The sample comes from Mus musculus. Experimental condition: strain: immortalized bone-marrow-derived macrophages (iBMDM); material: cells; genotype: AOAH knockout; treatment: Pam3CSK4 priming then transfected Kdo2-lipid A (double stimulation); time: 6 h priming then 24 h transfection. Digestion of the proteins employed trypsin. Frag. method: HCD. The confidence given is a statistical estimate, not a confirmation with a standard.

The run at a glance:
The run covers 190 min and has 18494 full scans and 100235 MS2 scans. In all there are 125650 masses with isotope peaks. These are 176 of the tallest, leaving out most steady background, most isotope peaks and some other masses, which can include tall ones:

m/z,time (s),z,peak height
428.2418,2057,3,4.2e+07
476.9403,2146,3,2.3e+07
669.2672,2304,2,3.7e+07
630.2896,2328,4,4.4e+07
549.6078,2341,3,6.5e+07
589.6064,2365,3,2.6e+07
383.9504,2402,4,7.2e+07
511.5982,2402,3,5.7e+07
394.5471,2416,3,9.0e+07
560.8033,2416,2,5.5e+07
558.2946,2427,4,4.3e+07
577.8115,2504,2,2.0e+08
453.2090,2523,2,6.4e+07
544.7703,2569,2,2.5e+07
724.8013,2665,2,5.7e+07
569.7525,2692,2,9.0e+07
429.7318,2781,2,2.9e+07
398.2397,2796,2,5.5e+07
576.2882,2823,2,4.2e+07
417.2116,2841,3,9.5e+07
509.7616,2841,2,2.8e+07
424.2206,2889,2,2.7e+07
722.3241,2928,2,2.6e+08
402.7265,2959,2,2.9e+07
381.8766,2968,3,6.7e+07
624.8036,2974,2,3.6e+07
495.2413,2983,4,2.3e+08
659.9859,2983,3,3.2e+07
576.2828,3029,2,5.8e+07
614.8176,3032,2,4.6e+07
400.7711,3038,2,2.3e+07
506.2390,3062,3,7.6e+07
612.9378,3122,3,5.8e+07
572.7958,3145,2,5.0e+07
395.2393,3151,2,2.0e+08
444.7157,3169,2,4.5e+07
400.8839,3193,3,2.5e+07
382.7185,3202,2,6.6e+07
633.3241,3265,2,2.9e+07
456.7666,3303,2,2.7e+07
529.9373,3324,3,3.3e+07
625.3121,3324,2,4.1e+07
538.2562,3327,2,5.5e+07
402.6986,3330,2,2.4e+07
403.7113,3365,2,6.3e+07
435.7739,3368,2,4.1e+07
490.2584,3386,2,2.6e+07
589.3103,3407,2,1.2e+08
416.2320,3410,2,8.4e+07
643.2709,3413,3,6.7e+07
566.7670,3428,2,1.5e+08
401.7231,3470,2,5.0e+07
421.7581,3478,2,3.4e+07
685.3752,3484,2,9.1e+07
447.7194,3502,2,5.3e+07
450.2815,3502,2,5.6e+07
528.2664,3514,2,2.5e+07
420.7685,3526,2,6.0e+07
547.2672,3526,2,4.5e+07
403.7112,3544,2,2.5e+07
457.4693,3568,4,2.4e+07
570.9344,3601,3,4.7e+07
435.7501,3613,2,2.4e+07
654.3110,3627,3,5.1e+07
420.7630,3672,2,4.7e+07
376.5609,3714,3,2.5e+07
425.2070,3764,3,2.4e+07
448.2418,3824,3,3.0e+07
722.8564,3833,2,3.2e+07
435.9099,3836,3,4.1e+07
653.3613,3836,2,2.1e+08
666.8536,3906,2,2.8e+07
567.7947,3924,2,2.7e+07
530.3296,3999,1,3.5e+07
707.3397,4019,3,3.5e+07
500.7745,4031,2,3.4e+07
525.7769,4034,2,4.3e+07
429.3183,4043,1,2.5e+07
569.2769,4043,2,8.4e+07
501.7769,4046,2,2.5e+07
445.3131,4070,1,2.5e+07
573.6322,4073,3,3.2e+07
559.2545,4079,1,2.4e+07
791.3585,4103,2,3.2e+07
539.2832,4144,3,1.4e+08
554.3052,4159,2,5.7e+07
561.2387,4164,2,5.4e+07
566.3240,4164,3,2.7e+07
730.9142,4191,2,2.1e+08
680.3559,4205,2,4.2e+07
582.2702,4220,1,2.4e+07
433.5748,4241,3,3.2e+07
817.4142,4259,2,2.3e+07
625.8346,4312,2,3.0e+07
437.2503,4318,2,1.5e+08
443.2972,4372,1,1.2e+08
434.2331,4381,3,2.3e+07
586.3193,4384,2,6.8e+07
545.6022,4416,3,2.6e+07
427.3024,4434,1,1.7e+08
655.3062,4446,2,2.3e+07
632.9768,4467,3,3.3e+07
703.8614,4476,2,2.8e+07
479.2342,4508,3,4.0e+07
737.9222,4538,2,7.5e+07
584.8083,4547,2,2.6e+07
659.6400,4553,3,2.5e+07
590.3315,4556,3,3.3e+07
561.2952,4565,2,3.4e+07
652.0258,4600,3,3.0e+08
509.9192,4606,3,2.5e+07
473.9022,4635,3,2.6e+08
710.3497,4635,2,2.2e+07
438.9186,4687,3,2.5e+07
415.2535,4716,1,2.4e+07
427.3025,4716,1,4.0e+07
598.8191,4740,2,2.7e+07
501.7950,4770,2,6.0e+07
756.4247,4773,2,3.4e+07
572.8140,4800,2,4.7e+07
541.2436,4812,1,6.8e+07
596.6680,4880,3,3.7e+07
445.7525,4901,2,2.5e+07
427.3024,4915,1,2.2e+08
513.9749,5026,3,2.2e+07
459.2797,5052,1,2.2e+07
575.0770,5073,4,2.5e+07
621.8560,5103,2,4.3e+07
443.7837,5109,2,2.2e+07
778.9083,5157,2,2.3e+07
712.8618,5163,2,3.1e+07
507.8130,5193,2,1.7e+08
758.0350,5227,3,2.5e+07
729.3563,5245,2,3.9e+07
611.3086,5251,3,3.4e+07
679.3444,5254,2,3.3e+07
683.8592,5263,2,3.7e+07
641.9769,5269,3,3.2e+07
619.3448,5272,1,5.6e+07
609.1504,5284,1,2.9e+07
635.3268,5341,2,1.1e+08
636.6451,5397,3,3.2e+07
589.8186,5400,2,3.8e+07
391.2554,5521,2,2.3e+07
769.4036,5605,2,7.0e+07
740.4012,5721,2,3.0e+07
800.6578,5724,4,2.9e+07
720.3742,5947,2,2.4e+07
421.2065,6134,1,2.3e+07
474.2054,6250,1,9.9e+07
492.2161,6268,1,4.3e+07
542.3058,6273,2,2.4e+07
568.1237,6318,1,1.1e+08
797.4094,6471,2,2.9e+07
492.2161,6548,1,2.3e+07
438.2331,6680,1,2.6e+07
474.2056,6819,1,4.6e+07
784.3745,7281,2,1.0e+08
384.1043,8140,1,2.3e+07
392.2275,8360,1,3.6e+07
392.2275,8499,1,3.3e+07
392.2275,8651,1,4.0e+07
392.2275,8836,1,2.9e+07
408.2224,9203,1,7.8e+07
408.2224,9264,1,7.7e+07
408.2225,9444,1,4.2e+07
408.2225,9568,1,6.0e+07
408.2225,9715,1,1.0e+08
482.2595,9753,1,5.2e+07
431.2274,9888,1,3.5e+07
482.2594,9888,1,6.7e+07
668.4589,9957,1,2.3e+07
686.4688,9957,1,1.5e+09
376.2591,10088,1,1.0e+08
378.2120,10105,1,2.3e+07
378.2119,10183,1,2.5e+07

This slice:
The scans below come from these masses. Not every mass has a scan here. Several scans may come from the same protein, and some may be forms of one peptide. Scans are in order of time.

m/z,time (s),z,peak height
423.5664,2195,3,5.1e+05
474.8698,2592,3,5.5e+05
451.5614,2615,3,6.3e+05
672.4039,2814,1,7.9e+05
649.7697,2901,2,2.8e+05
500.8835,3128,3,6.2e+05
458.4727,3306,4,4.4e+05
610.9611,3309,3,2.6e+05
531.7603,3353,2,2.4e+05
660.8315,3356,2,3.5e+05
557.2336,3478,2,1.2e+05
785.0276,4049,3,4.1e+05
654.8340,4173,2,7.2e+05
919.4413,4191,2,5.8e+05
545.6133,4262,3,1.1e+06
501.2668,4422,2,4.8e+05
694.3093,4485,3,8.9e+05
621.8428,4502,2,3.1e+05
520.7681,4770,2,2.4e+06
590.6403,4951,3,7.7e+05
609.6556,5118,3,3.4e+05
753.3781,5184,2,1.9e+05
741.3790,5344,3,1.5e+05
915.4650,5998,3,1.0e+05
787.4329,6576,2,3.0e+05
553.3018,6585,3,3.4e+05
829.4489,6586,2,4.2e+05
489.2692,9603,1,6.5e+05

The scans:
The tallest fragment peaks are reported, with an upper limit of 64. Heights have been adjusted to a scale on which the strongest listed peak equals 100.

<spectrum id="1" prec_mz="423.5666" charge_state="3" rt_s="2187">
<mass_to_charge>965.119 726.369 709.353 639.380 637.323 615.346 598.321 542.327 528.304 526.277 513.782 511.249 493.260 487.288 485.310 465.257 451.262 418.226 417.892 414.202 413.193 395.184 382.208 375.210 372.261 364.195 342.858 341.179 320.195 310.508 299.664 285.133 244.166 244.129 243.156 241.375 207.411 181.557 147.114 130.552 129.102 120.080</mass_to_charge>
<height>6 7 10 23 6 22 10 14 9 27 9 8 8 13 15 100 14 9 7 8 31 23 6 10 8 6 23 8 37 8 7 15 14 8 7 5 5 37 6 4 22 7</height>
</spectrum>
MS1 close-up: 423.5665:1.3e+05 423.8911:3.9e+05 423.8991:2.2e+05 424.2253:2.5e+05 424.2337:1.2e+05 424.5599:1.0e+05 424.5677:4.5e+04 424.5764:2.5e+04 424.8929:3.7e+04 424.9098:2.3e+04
Putative IDs:
1. EAKAETPGPQIK - probable
Matched peaks:
129.102,y1-H2O+
147.114,y1+
243.156,y4++
320.195,y6++
382.208,b4-H2O+
417.892,p-NH3+++
418.226,p-NH3+++ 13C
485.310,y4+
511.249,b5-H2O+
542.327,y5+
639.380,y6+
709.353,b7-H2O+

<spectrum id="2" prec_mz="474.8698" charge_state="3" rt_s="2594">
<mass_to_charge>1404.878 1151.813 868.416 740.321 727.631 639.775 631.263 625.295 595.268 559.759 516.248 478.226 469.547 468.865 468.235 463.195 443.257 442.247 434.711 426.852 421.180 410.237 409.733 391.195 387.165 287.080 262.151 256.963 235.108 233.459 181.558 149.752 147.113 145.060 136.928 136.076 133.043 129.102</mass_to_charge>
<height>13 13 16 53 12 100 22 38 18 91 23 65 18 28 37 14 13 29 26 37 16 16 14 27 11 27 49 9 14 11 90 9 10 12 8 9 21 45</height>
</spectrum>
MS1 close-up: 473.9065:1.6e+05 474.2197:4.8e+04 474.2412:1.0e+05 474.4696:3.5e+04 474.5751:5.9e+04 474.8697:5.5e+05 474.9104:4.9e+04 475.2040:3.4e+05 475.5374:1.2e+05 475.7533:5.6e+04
Putative IDs:
1. GSC[+57.0215]SYKDFSESR - secure
Matched peaks:
133.043,immonium C(cam)
136.076,immonium Y
145.060,b2+
235.108,internal FS
262.151,y2+
287.080,b3-H2O+
391.195,y3+
426.852,y10+++
434.711,y7++
468.865,p-H2O+++
478.226,y4+
516.248,y8++
559.759,y9++
625.295,y5+
631.263,y10-NH3++
639.775,y10++
740.321,y6+
868.416,y7+

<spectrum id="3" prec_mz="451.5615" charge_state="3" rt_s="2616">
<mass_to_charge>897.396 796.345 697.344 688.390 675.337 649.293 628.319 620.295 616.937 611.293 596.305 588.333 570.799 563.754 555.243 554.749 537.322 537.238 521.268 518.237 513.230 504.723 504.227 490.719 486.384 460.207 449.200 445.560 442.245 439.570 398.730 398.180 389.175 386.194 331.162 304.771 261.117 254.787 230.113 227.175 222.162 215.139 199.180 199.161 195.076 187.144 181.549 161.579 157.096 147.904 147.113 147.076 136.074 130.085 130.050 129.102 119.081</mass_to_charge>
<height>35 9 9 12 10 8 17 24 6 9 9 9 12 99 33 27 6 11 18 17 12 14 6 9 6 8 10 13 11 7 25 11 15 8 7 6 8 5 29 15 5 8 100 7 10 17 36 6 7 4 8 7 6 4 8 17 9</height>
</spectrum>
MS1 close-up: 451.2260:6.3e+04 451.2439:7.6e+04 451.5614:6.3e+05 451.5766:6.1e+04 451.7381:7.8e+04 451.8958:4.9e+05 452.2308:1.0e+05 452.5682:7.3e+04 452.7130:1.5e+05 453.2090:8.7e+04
Putative IDs:
1. LITQTFNHHNQ - secure
Matched peaks:
130.050,y1-NH3+
147.076,y1+
187.144,internal IT-CO
199.180,a2+
215.139,internal IT
227.175,b2+
230.113,internal TQ
261.117,y2+
331.162,internal TQT
398.180,y3+
445.560,p-H2O+++
449.200,y7++
504.227,y8-H2O++
504.723,y8-NH3++
513.230,y8++
554.749,y9-H2O++
555.243,y9-NH3++
563.754,y9++
611.293,y10-H2O++
620.295,y10++
796.345,y6+
897.396,y7+

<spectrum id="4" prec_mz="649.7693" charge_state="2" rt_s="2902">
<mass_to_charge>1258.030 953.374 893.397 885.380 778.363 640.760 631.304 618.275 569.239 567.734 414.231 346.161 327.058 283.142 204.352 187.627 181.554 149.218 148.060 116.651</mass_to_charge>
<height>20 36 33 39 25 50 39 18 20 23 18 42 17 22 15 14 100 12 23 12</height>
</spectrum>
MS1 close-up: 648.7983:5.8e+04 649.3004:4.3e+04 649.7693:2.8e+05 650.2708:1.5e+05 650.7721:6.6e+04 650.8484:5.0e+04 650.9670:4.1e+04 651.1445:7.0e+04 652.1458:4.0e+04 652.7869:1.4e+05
Putative IDs:
1. GSNM[+15.9949]DFREPTE - secure
Matched peaks:
148.060,y1+
346.161,y3+
567.734,b10-NH3++
631.304,y5+
640.760,p-H2O++
778.363,y6+
893.397,y7+
953.374,b8+

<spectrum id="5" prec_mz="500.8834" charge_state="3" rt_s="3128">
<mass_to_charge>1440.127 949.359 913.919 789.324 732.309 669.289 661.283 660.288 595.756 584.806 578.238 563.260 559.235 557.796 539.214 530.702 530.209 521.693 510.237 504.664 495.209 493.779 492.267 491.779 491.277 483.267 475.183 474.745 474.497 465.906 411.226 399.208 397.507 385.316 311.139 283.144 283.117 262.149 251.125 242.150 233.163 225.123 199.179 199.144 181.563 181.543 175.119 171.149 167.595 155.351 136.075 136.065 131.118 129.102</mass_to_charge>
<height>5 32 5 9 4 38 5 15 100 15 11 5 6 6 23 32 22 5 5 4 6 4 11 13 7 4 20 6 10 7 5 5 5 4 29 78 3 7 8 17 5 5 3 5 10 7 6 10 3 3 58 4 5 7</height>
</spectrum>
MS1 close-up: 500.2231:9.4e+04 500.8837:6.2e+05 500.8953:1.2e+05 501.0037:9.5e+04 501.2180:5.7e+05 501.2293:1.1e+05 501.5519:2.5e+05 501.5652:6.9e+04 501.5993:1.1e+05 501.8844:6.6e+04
Putative IDs:
1. YFLQC[+57.0215]ETC[+57.0215]HSR - secure
Matched peaks:
136.075,immonium Y
175.119,y1+
242.150,internal LQ
262.149,y2+
283.144,a2+
311.139,b2+
397.507,y9+++
399.208,y3+
475.183,y7++
495.209,p-NH3+++
530.209,y8-H2O++
530.702,y8-NH3++
539.214,y8++
559.235,y4+
595.756,y9++
660.288,y5+
669.289,y10++
789.324,y6+
949.359,y7+

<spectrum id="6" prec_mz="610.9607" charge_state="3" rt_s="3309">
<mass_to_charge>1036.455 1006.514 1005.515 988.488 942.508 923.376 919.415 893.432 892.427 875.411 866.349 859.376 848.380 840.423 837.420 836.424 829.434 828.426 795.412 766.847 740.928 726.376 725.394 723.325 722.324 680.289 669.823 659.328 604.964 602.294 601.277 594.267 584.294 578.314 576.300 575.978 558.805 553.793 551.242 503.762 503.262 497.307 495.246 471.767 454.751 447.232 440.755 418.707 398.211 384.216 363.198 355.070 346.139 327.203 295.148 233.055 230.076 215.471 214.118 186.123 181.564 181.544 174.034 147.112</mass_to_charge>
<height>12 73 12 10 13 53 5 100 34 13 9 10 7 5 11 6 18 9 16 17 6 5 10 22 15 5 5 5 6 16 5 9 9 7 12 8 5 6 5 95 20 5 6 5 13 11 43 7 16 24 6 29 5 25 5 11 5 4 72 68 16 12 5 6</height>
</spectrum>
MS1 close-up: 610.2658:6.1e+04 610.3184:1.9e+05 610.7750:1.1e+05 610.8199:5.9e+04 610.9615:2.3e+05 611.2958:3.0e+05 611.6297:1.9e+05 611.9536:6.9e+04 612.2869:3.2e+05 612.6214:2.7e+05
Putative IDs:
1. RKTDFFIGGEEGM[+15.9949]AEK - probable
Matched peaks:
147.112,y1+
398.211,b6++
454.751,b7++
503.262,b9-NH3++
551.242,y5+
576.300,b10++
604.964,p-H2O+++
680.289,y6+
795.412,b6+
859.376,y9-CH4SO+
866.349,y8+
923.376,y9+
1005.515,b9-NH3+
1036.455,y10+
Probably co-isolated: NVIGLQM[+15.9949]GTNR (2+, m/z 609.82): b2+ 214.118, b3+ 327.203, y4+ 447.232, b5+ 497.307, y5+ 594.267, y6+ 722.324, y8+ 892.427

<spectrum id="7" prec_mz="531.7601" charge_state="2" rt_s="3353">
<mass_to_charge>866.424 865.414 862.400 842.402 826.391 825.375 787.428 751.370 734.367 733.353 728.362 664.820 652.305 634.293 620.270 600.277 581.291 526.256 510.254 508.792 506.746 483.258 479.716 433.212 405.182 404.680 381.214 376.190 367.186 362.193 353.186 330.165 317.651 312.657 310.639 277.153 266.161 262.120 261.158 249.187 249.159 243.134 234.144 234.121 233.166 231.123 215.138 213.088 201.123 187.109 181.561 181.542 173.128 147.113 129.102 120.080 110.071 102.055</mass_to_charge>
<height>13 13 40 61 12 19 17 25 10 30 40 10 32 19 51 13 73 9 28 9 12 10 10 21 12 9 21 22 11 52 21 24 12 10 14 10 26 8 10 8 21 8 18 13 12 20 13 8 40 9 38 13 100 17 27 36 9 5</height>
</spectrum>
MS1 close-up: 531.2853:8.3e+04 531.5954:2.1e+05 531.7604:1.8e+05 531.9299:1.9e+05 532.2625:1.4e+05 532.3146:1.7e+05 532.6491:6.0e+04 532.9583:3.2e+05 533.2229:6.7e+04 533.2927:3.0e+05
Putative IDs:
1. SIELPM[+15.9949]DNK - probable
2. SIELP[+15.9949]MDNK - outside chance
Matched peaks, taking the likeliest candidate:
102.055,immonium E
129.102,y1-H2O+
147.113,y1+
173.128,a2+
201.123,b2+
261.158,y2+
310.639,y5++
330.165,b3+
367.186,y6++
620.270,y5+
733.353,y6+
862.400,y7+

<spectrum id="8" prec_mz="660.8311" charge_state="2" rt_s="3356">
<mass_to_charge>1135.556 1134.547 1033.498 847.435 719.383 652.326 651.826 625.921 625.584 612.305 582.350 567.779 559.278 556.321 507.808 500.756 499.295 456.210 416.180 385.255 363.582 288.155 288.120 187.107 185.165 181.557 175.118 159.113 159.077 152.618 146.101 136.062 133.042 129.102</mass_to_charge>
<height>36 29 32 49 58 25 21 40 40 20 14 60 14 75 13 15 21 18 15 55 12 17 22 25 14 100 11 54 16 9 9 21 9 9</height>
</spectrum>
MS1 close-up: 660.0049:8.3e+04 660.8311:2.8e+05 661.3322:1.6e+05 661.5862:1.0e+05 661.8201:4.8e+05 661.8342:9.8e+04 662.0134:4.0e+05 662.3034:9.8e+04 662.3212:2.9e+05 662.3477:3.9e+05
Putative IDs:
1. SVTGEQYGNPIR - secure
Matched peaks:
159.077,internal TG
159.113,a2+
175.118,y1+
187.107,b2+
288.120,internal TGE
288.155,b3+
385.255,y3+
416.180,internal TGEQ
456.210,b5-H2O+
499.295,y4+
556.321,y5+
567.779,y10++
651.826,p-H2O++
652.326,p-NH3++
719.383,y6+
847.435,y7+
1033.498,y9+
1134.547,y10+
1135.556,y10+ 13C

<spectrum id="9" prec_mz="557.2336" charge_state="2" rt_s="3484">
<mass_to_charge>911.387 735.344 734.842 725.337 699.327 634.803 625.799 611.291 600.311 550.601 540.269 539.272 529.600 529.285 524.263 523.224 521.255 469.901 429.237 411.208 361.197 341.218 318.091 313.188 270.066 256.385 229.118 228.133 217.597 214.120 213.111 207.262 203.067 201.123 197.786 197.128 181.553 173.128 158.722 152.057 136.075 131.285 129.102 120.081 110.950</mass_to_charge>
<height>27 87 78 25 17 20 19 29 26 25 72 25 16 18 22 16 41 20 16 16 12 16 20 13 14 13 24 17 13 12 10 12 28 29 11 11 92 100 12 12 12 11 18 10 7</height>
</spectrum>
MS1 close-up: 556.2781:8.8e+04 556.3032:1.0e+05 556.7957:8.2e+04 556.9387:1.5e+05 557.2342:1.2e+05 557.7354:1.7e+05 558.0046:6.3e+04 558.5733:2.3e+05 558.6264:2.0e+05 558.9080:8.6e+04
Putative IDs:
1. SDDANSYWR - secure
Matched peaks:
136.075,immonium Y
203.067,b2+
318.091,b3+
361.197,y2+
524.263,y3+
611.291,y4+
725.337,y5+
911.387,y7+

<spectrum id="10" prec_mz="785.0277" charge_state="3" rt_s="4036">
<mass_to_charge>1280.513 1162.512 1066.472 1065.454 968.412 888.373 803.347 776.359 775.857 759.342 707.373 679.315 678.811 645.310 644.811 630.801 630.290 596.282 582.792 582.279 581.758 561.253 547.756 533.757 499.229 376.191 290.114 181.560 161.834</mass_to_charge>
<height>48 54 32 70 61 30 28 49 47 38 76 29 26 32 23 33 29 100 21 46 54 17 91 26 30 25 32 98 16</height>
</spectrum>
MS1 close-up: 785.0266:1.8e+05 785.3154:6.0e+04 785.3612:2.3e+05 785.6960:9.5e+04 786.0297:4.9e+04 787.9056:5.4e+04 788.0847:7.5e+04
Putative IDs:
1. YGPQYGHPPPPPPPPDYGPHAD - probable
Matched peaks:
499.229,b9++
547.756,b10++
581.758,y11++
596.282,b11++
630.290,y12++
644.811,b12++
645.310,b12++ 13C
678.811,y13++
679.315,y19+++
775.857,y15++
776.359,y15++ 13C
803.347,b7+
968.412,y9+
1065.454,y10+
1066.472,b20-NH3++
1162.512,y11+

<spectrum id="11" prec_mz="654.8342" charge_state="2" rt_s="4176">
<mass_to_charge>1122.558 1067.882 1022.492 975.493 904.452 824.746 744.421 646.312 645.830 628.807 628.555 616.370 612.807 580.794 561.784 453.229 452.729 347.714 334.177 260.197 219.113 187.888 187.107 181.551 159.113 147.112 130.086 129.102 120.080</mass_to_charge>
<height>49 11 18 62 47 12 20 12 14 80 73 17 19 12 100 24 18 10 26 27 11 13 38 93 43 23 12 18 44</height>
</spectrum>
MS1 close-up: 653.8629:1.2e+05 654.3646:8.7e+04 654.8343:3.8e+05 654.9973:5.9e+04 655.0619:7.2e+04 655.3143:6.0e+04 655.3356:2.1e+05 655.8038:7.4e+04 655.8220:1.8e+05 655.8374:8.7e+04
Putative IDs:
1. SVFAC[+57.0215]QEQVLK - secure
Matched peaks:
120.080,immonium F
129.102,y1-H2O+
130.086,y1-NH3+
147.112,y1+
159.113,a2+
187.107,b2+
219.113,internal FA
260.197,y2+
334.177,b3+
452.729,y7++
561.784,y9++
616.370,y5+
645.830,p-H2O++
646.312,p-NH3++
744.421,y6+
904.452,y7+
975.493,y8+
1122.558,y9+

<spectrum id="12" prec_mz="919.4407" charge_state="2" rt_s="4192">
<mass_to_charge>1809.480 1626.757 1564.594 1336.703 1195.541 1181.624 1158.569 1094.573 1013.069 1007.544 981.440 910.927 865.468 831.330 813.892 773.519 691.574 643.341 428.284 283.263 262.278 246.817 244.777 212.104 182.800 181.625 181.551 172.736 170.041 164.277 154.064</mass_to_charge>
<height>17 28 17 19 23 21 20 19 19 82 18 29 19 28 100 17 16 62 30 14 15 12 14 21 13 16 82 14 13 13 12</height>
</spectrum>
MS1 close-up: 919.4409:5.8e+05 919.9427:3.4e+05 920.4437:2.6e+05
Putative IDs:
1. PNPSC[+57.0215]TSSPGPLPEEIR - probable
Matched peaks:
212.104,b2+
643.341,y5+
813.892,y15++
831.330,b8+
910.927,p-NH3++
1007.544,y9+
1094.573,y10+
1181.624,y11+
1195.541,b12+
1626.757,y15+

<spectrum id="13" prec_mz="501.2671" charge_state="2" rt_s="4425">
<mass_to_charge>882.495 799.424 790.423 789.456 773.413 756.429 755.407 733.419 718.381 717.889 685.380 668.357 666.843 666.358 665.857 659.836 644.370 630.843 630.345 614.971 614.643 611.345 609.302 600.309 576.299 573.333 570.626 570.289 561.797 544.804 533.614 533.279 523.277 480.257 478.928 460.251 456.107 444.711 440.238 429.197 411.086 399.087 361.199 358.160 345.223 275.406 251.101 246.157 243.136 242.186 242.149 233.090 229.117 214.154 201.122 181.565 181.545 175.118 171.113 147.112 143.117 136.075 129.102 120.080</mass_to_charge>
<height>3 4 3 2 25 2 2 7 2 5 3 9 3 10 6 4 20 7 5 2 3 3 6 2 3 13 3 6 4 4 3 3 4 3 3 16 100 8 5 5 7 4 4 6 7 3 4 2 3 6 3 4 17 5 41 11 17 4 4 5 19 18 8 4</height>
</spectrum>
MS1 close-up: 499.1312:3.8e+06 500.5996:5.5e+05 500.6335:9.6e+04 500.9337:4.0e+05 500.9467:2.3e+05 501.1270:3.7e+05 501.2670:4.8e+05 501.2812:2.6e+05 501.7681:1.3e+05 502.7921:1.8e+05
Putative IDs:
1. DLEAIDVAR - secure
Matched peaks:
175.118,y1+
201.122,a2+
229.117,b2+
246.157,y2+
345.223,y3+
358.160,b3+
429.197,b4+
460.251,y4+
573.333,y5+
644.370,y6+
755.407,y7-H2O+
773.413,y7+

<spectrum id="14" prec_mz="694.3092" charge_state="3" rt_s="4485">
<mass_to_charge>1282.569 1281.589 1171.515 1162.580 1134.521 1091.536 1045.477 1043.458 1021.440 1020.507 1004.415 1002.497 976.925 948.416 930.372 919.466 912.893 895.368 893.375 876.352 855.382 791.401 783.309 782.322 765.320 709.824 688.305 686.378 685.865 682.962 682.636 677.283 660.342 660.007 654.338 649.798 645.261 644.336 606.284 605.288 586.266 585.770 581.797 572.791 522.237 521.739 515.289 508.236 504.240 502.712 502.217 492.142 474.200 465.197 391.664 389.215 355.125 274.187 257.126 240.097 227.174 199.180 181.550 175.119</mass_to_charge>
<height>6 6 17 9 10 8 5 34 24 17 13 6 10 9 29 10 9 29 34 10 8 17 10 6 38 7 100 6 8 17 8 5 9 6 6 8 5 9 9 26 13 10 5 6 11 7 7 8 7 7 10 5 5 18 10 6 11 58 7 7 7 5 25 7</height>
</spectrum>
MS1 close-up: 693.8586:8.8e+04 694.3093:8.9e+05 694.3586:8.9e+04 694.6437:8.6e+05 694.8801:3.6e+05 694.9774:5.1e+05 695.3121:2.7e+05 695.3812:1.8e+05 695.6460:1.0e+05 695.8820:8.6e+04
Putative IDs:
1. QGADYQHFIQQC[+57.0215]TDDVR - secure
Matched peaks:
175.119,y1+
240.097,b3-NH3+
257.126,b3+
274.187,y2+
355.125,b4-NH3+
389.215,y3+
391.664,b7-H2O++
465.197,b8-H2O++
474.200,b8++
492.142,internal C[+57.0215]TDD
502.217,y8-H2O++
502.712,y8-NH3++
504.240,y4+
521.739,b9-H2O++
522.237,b9-NH3++
585.770,b10-H2O++
586.266,b10-NH3++
605.288,y5+
645.261,b6-H2O+
649.798,b11-H2O++
688.305,p-H2O+++
709.824,y11++
765.320,y6+
782.322,b7-H2O+
783.309,b7-NH3+
855.382,y13++
876.352,y7-NH3+
893.375,y7+
895.368,b15-H2O++
912.893,y14++
930.372,b8-NH3+
948.416,y15++
976.925,y16++
1004.415,y8-NH3+
1021.440,y8+
1043.458,b9-NH3+
1134.521,y9+
1171.515,b10-NH3+
1281.589,y10+

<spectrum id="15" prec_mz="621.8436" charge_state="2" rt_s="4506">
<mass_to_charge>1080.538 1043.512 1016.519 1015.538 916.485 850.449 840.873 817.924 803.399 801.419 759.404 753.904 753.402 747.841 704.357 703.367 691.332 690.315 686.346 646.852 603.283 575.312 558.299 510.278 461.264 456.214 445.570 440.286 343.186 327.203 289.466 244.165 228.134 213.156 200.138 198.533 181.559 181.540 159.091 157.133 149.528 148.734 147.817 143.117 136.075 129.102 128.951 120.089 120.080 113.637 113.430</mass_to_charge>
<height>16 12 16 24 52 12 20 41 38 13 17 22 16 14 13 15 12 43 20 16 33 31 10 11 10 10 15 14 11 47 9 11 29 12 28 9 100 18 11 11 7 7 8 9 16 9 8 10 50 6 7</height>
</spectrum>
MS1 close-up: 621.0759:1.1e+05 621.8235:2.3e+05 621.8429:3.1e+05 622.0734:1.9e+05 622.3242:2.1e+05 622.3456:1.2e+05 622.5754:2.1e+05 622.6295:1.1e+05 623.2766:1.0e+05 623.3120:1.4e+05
Putative IDs:
1. NLVLLSGANEGR - probable
Matched peaks:
200.138,a2+
228.134,b2+
327.203,b3+
440.286,b4+
603.283,y6+
690.315,y7+
803.399,y8+
916.485,y9+

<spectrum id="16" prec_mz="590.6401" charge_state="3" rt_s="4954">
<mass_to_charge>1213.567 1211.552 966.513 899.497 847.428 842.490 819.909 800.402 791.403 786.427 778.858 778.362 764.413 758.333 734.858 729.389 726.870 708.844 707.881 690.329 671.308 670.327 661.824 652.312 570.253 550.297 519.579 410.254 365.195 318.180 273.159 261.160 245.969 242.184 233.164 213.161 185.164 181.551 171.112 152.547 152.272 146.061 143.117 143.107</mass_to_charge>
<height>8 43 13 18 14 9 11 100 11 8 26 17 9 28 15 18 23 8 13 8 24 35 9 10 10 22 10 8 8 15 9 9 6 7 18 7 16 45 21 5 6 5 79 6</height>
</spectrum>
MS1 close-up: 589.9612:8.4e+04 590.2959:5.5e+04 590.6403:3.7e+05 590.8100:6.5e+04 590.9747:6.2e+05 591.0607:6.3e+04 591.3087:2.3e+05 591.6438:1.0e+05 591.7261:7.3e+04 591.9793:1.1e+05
Putative IDs:
1. GIFIKPGADLSTGHDEL - secure
Matched peaks:
143.117,a2+
171.112,b2+
233.164,internal IF-CO
242.184,internal IK
261.160,internal IF
318.180,b3+
570.253,y5+
670.327,y13++
726.870,y14++
758.333,y7+
791.403,y15-H2O++
800.402,y15++
819.909,b16++
899.497,b9+
1211.552,y12+

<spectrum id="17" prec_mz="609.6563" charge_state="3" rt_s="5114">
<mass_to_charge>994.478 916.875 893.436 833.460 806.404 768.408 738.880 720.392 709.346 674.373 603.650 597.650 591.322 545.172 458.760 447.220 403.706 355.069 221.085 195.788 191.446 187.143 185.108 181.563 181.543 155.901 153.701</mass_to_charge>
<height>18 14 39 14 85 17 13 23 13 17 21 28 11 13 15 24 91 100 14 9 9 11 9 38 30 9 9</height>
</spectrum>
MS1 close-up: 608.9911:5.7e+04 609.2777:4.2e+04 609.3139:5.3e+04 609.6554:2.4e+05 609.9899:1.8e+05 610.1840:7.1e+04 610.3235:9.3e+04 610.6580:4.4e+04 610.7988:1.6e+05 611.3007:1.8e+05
Putative IDs:
1. TLKETFLTSPEELYR - probable
Matched peaks:
187.143,a2+
403.706,y6++
447.220,y7++
458.760,b8-H2O++
603.650,p-H2O+++
709.346,y5+
720.392,b6+
806.404,y6+
893.436,y7+
994.478,y8+

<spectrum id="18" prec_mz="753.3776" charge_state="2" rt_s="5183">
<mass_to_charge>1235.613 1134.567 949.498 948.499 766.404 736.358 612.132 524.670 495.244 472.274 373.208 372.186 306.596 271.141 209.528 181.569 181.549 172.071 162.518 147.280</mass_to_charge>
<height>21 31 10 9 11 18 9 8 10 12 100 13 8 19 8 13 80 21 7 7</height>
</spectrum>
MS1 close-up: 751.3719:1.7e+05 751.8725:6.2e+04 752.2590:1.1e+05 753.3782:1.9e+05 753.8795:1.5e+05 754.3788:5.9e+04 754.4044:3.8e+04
Putative IDs:
1. GNVTGEFTDLVPEK - probable
Matched peaks:
172.071,b2+
271.141,b3+
372.186,b4+
373.208,y3+
472.274,y4+
948.499,y8+
949.498,y8+ 13C
1134.567,y10+
1235.613,y11+

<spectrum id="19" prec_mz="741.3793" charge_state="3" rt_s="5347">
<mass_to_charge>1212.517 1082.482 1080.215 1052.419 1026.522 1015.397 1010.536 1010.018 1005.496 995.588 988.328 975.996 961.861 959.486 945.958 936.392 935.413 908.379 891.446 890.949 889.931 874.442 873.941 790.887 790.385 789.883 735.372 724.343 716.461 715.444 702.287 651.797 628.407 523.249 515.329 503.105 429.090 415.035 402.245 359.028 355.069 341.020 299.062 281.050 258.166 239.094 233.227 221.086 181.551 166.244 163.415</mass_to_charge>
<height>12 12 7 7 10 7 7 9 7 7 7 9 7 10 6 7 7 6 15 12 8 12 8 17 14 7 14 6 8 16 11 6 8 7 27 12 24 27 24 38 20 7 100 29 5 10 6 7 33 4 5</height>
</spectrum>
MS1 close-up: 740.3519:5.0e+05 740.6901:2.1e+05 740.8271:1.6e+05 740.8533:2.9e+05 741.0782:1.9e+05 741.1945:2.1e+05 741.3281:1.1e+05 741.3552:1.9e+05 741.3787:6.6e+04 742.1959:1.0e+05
Putative IDs:
1. LAAM[+15.9949]IKKM[+15.9949]C[+57.0215]PSDSELSIPAK - outside chance
Matched peaks:
258.166,y5++
515.329,y5+
628.407,y6+
724.343,b13-H2O++
735.372,p-H2O+++
789.883,y14++
945.958,b17-NH3++
959.486,y9+

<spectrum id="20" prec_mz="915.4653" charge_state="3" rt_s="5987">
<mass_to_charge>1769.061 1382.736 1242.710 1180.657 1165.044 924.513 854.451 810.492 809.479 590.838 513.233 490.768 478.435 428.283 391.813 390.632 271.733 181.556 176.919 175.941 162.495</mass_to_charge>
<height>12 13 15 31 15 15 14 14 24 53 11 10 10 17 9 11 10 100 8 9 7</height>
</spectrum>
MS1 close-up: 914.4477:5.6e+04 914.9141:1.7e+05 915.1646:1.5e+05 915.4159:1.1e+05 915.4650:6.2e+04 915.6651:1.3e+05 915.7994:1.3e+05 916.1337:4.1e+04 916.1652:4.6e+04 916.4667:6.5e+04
Putative IDs:
1. TEFTQGM[+15.9949]ILPTVNGESVDPVGQPALK - uncertain
Matched peaks:
428.283,y4+
809.479,y8+
854.451,y17++
924.513,y9+

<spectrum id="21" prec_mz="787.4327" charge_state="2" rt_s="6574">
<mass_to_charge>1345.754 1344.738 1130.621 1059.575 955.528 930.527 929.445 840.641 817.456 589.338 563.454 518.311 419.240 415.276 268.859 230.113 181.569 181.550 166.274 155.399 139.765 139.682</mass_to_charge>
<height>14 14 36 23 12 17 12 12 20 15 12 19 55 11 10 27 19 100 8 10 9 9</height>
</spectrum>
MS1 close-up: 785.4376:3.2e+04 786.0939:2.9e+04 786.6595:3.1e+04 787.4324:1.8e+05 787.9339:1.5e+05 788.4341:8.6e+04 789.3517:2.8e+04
Putative IDs:
1. TQTLAELDLAVPFR - secure
Matched peaks:
230.113,b2+
419.240,y3+
518.311,y4+
589.338,y5+
817.456,y7+
930.527,y8+
1059.575,y9+
1130.621,y10+
1344.738,y12+

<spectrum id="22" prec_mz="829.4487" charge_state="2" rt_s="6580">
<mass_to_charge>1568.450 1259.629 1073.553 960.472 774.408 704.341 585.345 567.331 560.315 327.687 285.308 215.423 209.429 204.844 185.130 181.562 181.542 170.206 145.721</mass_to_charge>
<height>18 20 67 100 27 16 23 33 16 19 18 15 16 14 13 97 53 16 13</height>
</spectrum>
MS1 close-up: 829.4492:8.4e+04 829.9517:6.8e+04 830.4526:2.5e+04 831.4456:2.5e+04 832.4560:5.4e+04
Putative IDs:
1. ALITWIGEDVSGLQR - probable
Matched peaks:
185.130,b2+
560.315,y5+
567.331,b5-H2O+
585.345,b5+
774.408,y7+
960.472,y9+
1073.553,y10+
1259.629,y11+

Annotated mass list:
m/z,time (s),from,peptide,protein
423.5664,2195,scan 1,EAKAETPGPQIK,Nudc
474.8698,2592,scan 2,GSC[+57.0215]SYKDFSESR,Hnrnpl
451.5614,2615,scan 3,LITQTFNHHNQ,Nudc
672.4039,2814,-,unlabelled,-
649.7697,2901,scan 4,GSNM[+15.9949]DFREPTE,Eif4h
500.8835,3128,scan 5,YFLQC[+57.0215]ETC[+57.0215]HSR,Eif2s2
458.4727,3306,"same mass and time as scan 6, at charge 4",RKTDFFIGGEEGM[+15.9949]AEK,Nudc
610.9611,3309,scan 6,RKTDFFIGGEEGM[+15.9949]AEK,Nudc
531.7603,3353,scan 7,SIELPM[+15.9949]DNK (site uncertain),Hnrnpd
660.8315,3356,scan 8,SVTGEQYGNPIR,Sdf2l1
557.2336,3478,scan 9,SDDANSYWR,Sdf2l1
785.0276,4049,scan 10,YGPQYGHPPPPPPPPDYGPHAD,Hnrnpl
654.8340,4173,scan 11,SVFAC[+57.0215]QEQVLK,Itgam
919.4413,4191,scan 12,PNPSC[+57.0215]TSSPGPLPEEIR,Skap2
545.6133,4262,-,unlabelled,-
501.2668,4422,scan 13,DLEAIDVAR,Adprh
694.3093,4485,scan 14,QGADYQHFIQQC[+57.0215]TDDVR,Cotl1
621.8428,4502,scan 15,NLVLLSGANEGR,Nrdc
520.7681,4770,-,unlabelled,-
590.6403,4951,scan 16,GIFIKPGADLSTGHDEL,Sdf2l1
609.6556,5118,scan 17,TLKETFLTSPEELYR,Ahsa1
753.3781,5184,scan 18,GNVTGEFTDLVPEK,Ahsa1
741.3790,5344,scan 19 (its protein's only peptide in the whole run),LAAM[+15.9949]IKKM[+15.9949]C[+57.0215]PSDSELSIPAK (only a guess),"Rasd1, if the peptide is right (rests on one peptide)"
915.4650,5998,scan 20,TEFTQGM[+15.9949]ILPTVNGESVDPVGQPALK (uncertain),"Ahsa1, if the peptide is right"
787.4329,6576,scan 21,TQTLAELDLAVPFR,Nudc
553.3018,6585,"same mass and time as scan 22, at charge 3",ALITWIGEDVSGLQR,Cotl1
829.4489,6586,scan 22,ALITWIGEDVSGLQR,Cotl1
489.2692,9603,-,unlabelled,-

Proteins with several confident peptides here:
- Scans 1, 3, 6 and 21: 4 peptides of Nuclear migration protein nudC (Nudc, O35685). These scans cover residues 38-64, 94-105 and 176-189 of its 332 residues.
- Scans 2 and 10: 2 peptides of Heterogeneous nuclear ribonucleoprotein L (Hnrnpl, Q8R081). These scans cover residues 356-377 and 467-478 of its 586 residues.
- Scans 8, 9 and 16: 3 peptides of Stromal cell-derived factor 2-like protein 1 (Sdf2l1, Q9ESP1). These scans cover residues 75-83, 172-183 and 205-221 of its 221 residues.
- Scans 14 and 22: 2 peptides of Coactosin-like protein (Cotl1, Q9CQI6). These scans cover residues 41-57 and 77-91 of its 142 residues.
- Scans 17 and 18: 2 peptides of Activator of 90 kDa heat shock protein ATPase homolog 1 (Ahsa1, Q8BK64). These scans cover residues 210-224 and 255-268 of its 338 residues. Scan 20 may belong here too.